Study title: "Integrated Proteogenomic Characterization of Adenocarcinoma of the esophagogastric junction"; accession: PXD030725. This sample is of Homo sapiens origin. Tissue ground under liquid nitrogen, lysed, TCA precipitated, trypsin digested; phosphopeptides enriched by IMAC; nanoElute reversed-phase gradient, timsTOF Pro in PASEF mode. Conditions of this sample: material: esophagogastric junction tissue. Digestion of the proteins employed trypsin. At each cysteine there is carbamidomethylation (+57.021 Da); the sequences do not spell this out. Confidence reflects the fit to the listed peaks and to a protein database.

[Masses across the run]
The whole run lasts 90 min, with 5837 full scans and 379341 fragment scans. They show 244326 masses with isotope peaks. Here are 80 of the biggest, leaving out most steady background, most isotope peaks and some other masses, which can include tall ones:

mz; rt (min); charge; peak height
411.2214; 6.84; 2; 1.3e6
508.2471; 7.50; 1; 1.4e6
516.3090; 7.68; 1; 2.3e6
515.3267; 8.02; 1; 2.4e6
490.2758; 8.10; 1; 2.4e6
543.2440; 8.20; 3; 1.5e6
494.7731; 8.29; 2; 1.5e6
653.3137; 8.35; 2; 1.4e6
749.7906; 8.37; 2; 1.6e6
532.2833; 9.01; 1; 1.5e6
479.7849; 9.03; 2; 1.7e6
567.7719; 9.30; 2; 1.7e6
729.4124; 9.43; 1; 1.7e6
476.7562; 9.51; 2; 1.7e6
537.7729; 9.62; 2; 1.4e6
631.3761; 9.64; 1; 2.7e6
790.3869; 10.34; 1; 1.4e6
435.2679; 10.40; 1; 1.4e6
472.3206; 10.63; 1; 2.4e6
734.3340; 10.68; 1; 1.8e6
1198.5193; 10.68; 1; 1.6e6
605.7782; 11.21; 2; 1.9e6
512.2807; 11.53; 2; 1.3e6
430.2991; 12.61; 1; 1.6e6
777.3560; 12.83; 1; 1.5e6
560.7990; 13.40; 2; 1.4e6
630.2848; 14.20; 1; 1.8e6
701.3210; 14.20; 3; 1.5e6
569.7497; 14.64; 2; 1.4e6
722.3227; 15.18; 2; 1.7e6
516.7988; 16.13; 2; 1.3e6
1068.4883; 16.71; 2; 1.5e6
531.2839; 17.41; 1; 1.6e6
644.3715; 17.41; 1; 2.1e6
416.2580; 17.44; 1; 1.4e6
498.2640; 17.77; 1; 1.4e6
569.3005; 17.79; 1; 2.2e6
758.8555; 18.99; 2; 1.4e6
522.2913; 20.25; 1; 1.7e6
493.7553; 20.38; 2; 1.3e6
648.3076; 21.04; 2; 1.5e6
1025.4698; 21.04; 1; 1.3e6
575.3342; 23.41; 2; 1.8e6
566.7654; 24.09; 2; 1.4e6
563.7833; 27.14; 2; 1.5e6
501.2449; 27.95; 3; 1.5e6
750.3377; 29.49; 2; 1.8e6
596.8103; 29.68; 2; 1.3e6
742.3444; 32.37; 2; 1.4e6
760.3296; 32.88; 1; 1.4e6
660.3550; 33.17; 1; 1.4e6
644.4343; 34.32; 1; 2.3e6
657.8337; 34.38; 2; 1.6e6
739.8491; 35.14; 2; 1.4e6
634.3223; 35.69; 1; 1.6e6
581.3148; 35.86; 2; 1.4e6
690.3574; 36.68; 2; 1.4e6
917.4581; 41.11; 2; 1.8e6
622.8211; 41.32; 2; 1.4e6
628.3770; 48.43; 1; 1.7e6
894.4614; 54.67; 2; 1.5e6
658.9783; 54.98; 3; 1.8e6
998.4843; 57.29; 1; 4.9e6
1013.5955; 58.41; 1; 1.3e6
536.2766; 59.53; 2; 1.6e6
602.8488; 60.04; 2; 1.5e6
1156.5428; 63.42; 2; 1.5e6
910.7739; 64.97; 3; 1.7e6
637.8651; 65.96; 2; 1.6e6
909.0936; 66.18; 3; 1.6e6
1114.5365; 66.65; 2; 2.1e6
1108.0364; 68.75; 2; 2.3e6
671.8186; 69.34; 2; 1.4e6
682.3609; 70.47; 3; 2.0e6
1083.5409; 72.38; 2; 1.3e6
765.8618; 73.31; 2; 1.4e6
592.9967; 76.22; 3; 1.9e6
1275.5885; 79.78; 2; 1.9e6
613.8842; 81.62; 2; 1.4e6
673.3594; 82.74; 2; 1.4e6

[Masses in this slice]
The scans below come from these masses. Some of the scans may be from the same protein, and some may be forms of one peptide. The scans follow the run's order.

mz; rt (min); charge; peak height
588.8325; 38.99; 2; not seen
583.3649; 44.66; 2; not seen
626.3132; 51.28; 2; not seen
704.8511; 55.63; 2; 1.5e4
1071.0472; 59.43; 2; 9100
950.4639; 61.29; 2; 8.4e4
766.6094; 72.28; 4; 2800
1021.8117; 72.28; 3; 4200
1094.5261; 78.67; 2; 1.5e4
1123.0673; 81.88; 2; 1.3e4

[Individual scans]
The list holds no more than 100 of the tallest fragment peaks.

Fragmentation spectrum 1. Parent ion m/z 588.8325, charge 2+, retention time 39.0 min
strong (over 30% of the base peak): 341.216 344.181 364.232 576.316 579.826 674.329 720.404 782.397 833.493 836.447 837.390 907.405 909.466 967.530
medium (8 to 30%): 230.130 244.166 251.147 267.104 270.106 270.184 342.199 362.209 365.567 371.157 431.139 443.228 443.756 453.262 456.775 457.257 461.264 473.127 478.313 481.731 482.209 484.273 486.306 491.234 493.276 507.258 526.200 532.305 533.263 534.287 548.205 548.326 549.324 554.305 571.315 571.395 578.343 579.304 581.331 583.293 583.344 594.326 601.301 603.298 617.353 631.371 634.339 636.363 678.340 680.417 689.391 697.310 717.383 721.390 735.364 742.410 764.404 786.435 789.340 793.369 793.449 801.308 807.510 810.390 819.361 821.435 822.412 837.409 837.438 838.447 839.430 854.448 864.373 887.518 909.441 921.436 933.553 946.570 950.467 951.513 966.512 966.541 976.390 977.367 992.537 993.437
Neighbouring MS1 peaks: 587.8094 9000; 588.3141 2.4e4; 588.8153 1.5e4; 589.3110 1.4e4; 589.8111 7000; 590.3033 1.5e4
ID: ETLLHLEPPK (high, 99%)
From: HLA class I histocompatibility antigen, alpha chain E (HLA-E, P13747)
Peak annotations:
244.166  y2
341.216  y3
344.181  b3
364.232  int(LLH)
457.257  b4
493.276  int(LHLE)
576.316  b5-H2O
579.826  p-H2O 2+
583.344  y5
594.326  b5
689.391  b6-H2O
720.404  y6
833.493  y7
836.447  b7
946.570  y8

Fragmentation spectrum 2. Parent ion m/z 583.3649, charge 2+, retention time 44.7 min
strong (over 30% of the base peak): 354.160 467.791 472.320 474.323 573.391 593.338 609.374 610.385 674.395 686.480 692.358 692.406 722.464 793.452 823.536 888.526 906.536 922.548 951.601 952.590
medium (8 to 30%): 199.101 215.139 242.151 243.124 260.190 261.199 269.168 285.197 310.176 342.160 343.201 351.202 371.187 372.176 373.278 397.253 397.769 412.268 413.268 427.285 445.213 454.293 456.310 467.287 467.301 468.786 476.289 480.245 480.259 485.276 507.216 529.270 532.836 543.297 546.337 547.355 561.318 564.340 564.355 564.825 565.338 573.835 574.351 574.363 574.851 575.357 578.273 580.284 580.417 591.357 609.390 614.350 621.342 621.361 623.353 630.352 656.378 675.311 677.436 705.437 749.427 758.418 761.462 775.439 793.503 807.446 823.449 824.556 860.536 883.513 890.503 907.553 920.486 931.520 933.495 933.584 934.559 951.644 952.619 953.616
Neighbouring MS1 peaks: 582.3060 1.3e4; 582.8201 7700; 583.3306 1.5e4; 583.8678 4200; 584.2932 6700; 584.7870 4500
ID: TLQHIVTLLK (high, 99%)
From: Conserved oligomeric Golgi complex subunit 7 (COG7, P83436)
Peak annotations:
215.139  b2
242.151  int(LQ)
343.201  b3
373.278  y3
412.268  y7 2+
456.310  y4-H2O
467.301  y8-H2O 2+
467.791  y8-NH3 2+
474.323  y4
480.259  b4
532.836  y9 2+
573.391  y5
574.363  p-H2O 2+
574.851  p-NH3 2+
575.357  p-NH3 2+ iso1
593.338  b5
674.395  b6-H2O
686.480  y6
692.406  b6
775.439  b7-H2O
793.452  b7
823.536  y7
888.526  b8-H2O
906.536  b8
933.584  y8-H2O
934.559  y8-NH3
951.601  y8
Probably co-isolated: EIEAIHAILR, 2+, precursor 582.83. Ions: b3 372.176, y4 472.320, y6 722.464, y7 793.503, y8 922.548

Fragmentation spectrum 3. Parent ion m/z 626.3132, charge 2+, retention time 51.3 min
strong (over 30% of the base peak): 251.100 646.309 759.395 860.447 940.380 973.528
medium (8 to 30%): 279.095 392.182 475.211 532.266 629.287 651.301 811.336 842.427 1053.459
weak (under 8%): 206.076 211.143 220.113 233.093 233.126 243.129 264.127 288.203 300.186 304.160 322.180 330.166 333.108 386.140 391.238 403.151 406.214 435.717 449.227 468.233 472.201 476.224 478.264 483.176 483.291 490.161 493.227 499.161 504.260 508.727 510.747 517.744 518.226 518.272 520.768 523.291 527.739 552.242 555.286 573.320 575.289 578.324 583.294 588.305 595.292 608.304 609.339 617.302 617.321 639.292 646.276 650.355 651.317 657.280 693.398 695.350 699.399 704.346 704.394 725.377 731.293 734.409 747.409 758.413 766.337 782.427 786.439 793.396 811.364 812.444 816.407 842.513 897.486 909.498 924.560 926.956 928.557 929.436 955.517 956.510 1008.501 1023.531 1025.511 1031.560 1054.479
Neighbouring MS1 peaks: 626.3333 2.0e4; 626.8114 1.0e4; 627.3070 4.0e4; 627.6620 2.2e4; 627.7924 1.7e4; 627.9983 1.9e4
ID: DYLTLNEDLR (high, 99%)
From: HLA class I histocompatibility antigen, alpha chain E (HLA-E, P13747)
Peak annotations:
251.100  a2
279.095  b2
288.203  y2
392.182  b3
472.201  int(LNED)
475.211  b4-H2O
478.264  y8-H2O 2+
493.227  b4
532.266  y4
588.305  b5-H2O
617.302  p-H2O 2+
629.287  y5-NH3
646.309  y5
759.395  y6
842.427  y7-H2O
860.447  y7
955.517  y8-H2O
956.510  y8-NH3
973.528  y8
Probably co-isolated: SIIECVDDFR, 2+, precursor 627.29. Ions: y4 552.242, y6 811.336, y7 940.380, y8 1053.459

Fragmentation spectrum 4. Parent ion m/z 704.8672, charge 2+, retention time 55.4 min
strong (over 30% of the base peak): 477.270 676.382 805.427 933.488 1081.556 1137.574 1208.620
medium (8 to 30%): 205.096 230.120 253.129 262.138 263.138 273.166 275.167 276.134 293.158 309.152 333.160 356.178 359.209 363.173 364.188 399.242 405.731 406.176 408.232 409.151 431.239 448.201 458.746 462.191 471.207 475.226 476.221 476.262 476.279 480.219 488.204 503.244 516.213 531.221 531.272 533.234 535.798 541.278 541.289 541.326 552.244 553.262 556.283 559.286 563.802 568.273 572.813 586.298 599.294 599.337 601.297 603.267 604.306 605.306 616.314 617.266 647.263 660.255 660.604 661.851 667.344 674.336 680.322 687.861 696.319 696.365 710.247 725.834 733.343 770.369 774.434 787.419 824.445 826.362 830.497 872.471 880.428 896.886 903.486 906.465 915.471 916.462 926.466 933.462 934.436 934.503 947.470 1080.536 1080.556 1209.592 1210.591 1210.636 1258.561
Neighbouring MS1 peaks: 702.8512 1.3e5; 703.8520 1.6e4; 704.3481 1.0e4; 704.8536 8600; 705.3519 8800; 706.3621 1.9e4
ID: SLAGFQESILTDK (high, 99%)
From: Conserved oligomeric Golgi complex subunit 7 (COG7, P83436)
Peak annotations:
262.138  y2
276.134  int(AGF)
476.279  y4
586.298  b6-H2O
604.306  b6
676.382  y6
696.365  p-NH3 2+
733.343  b7
787.419  y7-H2O
805.427  y7
915.471  b9-H2O
916.462  y8-NH3
933.462  b9
933.488  y8
1080.556  y9
1137.574  y10
1208.620  y11

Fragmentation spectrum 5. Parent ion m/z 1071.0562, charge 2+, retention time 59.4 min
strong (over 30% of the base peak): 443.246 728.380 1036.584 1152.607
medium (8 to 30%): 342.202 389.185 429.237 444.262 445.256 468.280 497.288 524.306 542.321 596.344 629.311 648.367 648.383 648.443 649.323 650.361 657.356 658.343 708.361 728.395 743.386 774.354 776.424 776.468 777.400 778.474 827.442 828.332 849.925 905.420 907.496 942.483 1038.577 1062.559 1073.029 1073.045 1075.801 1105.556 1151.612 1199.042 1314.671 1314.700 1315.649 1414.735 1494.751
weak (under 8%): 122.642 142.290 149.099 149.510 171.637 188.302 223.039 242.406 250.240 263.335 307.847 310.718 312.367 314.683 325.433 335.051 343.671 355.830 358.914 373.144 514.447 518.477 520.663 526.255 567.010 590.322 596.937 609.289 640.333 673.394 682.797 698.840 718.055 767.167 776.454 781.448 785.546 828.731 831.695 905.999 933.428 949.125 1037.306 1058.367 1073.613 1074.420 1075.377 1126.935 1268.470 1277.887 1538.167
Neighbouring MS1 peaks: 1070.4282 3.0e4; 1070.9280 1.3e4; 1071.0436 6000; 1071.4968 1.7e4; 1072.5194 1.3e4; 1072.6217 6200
ID: VTELVDAVYDPYKPYQLK (high, 99%)
From: Conserved oligomeric Golgi complex subunit 7 (COG7, P83436)
Peak annotations:
342.202  int(ELV)
389.185  int(PYQ)
443.246  b4
524.306  b5-H2O
542.321  b5
648.367  y5
649.323  y10-NH3 2+
657.356  b6
728.380  b7
776.468  y6
827.442  b8
849.925  y14 2+
1036.584  y8
1062.559  p-NH3 2+
1105.556  b10
1151.612  y9
1314.671  y10

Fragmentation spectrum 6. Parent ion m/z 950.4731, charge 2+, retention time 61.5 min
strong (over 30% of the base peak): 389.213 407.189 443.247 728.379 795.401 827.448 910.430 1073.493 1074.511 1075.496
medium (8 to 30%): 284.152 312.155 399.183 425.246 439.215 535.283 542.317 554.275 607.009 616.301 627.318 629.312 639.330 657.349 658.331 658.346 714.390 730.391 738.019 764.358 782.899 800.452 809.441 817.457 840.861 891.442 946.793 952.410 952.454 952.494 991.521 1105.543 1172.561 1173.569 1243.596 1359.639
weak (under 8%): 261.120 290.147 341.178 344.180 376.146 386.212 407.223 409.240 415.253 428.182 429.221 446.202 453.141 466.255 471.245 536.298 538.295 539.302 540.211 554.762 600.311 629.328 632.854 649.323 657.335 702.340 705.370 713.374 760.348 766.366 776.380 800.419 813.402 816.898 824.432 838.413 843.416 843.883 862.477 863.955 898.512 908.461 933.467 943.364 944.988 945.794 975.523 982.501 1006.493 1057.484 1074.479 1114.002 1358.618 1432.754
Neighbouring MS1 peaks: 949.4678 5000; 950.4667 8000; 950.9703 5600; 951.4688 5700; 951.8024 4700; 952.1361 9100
Against scan 5, the neutral mass is about 241.17 Da lighter. Shared peaks include scan 5's b4, b5, b6, b7, b8 and b10. Shifted by that mass: that scan's y8 to 795.401 (y6 here), y9 to 910.430 (y7 here), y10 to 1073.493 (y8 here).
ID: VTELVDAVYDPYKPYQ (high, 99%)
From: Conserved oligomeric Golgi complex subunit 7 (COG7, P83436)
Peak annotations:
261.120  int(PY)
312.155  b3-H2O
344.180  int(TEL)
376.146  int(YDP)
407.189  y3
415.253  a4
443.247  b4
535.283  y4
542.317  b5
639.330  b6-H2O
657.349  b6
728.379  b7
795.401  y6
809.441  b8-H2O
827.448  b8
910.430  y7
1073.493  y8
1105.543  b10
1172.561  y9
1173.569  y9 iso1
1243.596  y10
1358.618  y11

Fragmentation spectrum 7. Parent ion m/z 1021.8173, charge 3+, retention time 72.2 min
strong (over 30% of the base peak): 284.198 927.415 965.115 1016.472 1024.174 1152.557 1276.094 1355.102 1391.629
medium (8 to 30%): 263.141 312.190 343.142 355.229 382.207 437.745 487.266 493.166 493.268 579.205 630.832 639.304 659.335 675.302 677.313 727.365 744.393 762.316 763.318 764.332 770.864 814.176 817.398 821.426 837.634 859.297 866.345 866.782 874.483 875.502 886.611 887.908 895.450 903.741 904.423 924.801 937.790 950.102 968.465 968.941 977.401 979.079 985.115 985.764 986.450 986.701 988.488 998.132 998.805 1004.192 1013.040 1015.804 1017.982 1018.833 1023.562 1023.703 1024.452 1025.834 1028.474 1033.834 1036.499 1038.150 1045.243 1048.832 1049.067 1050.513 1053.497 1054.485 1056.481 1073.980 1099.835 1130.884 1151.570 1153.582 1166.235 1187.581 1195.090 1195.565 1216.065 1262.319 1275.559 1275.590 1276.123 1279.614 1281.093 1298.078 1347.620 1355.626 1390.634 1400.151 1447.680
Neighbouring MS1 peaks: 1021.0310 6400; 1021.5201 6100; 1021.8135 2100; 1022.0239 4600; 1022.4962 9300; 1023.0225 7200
ID: AVLACCSPYLFEIFNSDSDPHGISHVK (low, 60%); else other (low, 40%)
From: Influenza virus NS1A-binding protein (IVNS1ABP, Q9Y6Y0), if the peptide is right
Peak annotations:
284.198  b3
355.229  b4
437.745  y8 2+
675.302  b6
762.316  b7
874.483  y8
927.415  y24 3+
965.115  y25 3+
998.132  y26 3+
1015.804  p-H2O 3+
1151.570  y20 2+
1195.090  y21 2+
1355.102  y23 2+
1390.634  y24 2+

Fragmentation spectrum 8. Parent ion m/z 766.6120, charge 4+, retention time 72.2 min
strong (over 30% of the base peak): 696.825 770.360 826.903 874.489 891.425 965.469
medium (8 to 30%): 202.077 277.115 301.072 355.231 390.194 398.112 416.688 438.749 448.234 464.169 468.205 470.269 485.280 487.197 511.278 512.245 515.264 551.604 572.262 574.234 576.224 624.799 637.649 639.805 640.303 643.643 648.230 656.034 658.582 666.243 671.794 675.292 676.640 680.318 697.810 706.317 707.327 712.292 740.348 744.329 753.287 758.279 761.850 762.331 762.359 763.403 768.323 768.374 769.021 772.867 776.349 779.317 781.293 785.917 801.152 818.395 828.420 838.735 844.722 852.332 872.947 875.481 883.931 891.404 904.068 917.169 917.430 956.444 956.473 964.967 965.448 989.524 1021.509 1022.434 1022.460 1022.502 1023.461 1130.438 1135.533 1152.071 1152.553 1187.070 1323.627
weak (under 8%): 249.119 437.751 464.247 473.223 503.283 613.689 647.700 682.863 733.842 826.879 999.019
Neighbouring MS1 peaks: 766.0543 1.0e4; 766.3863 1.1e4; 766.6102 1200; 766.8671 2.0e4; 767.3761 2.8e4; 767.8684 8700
ID: AVLACCSPYLFEIFNSDSDPHGISHVK (high, 99%)
From: Influenza virus NS1A-binding protein (IVNS1ABP, Q9Y6Y0)
Peak annotations:
355.231  b4
437.751  y8 2+
470.269  y4
503.283  int(LFEI)
515.264  b5
551.604  y15 3+
639.805  y12 2+
640.303  y12 2+ iso1
643.643  y17 3+
675.292  b6
696.825  y13 2+
744.329  b7-H2O
761.850  y14-NH3 2+
762.331  b7
762.359  p-NH3 4+
763.403  int(PYLFEI)
770.360  y14 2+
818.395  y15-NH3 2+
826.903  y15 2+
874.489  y8
891.425  y16 2+
956.444  y17-NH3 2+
964.967  y17 2+
989.524  y9
1021.509  y18 2+
1022.434  b9
1135.533  b10

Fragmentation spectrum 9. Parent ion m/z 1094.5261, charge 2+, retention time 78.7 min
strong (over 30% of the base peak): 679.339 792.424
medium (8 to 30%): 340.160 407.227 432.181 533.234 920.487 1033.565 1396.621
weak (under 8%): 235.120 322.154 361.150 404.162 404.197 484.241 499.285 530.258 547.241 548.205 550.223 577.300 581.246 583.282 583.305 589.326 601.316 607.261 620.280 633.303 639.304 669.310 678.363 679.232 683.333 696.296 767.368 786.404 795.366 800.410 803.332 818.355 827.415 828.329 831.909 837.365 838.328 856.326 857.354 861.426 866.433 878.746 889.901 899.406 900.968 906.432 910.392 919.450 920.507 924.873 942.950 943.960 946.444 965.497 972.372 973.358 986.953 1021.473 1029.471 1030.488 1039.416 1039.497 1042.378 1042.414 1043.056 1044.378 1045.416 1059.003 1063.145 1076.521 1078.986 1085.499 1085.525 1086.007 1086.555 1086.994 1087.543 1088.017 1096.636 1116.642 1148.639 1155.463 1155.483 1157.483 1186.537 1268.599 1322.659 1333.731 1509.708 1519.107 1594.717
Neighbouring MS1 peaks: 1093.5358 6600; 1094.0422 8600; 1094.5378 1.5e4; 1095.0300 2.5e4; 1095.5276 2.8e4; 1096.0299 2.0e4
ID: ATMQTYCDAILQIPELSPH (high, 99%)
From: Conserved oligomeric Golgi complex subunit 7 (COG7, P83436)
Peak annotations:
235.120  y2-H2O
322.154  y3-H2O
340.160  y3
533.234  b5
679.339  y6
696.296  b6
792.424  y7
838.328  b7-H2O
856.326  b7
920.487  y8
942.950  y16 2+
1033.565  y9
1042.414  b9
1059.003  y18 2+
1085.525  p-H2O 2+
1086.007  p-NH3 2+
1155.483  b10
1396.621  b12
1509.708  b13

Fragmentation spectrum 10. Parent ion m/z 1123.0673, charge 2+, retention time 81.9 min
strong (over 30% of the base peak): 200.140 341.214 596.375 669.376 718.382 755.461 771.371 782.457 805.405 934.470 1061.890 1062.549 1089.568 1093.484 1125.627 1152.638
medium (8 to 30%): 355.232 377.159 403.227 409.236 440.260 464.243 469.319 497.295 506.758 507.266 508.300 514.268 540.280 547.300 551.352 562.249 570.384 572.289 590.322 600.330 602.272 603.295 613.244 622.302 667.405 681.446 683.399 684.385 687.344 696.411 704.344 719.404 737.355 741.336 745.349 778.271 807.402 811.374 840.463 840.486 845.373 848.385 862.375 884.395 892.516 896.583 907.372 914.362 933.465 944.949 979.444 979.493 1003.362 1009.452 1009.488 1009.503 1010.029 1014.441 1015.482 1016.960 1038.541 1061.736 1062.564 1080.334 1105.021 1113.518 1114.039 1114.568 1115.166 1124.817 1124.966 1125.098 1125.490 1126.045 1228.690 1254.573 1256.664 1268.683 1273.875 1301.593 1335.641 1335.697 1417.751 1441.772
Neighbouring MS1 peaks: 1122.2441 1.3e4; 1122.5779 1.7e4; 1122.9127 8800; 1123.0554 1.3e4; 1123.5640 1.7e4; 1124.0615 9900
ID: VQLLAAWQELCQSDLSLDR (high, 99%)
From: Conserved oligomeric Golgi complex subunit 7 (COG7, P83436)
Peak annotations:
200.140  a2
341.214  b3
355.232  int(QLL)
403.227  y3
596.375  b6
718.382  y6
782.457  b7
805.405  y7
892.516  b8-H2O
933.465  y8
1009.503  y17 2+
1093.484  y9
1114.568  p-NH3 2+
1152.638  b10
1335.641  y11

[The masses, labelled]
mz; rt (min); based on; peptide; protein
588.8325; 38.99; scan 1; ETLLHLEPPK; HLA-E
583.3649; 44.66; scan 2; TLQHIVTLLK; COG7
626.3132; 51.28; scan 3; DYLTLNEDLR; HLA-E
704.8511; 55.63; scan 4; SLAGFQESILTDK; COG7
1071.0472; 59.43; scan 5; VTELVDAVYDPYKPYQLK; COG7
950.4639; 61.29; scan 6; VTELVDAVYDPYKPYQ; COG7
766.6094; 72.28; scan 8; AVLACCSPYLFEIFNSDSDPHGISHVK; IVNS1ABP
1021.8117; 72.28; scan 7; AVLACCSPYLFEIFNSDSDPHGISHVK (uncertain); IVNS1ABP, if the peptide is right
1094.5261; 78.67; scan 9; ATMQTYCDAILQIPELSPH; COG7
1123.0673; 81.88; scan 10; VQLLAAWQELCQSDLSLDR; COG7

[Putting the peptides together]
- Scans 1 and 3: 2 peptides of HLA class I histocompatibility antigen, alpha chain E (HLA-E, P13747). These scans cover residues 143-152 and 198-207 of its 358 residues.
- Scans 2, 4, 5, 6, 9 and 10: 6 peptides of Conserved oligomeric Golgi complex subunit 7 (COG7, P83436). These scans cover residues 230-248, 344-361, 509-521, 688-706 and 732-741 of its 770 residues.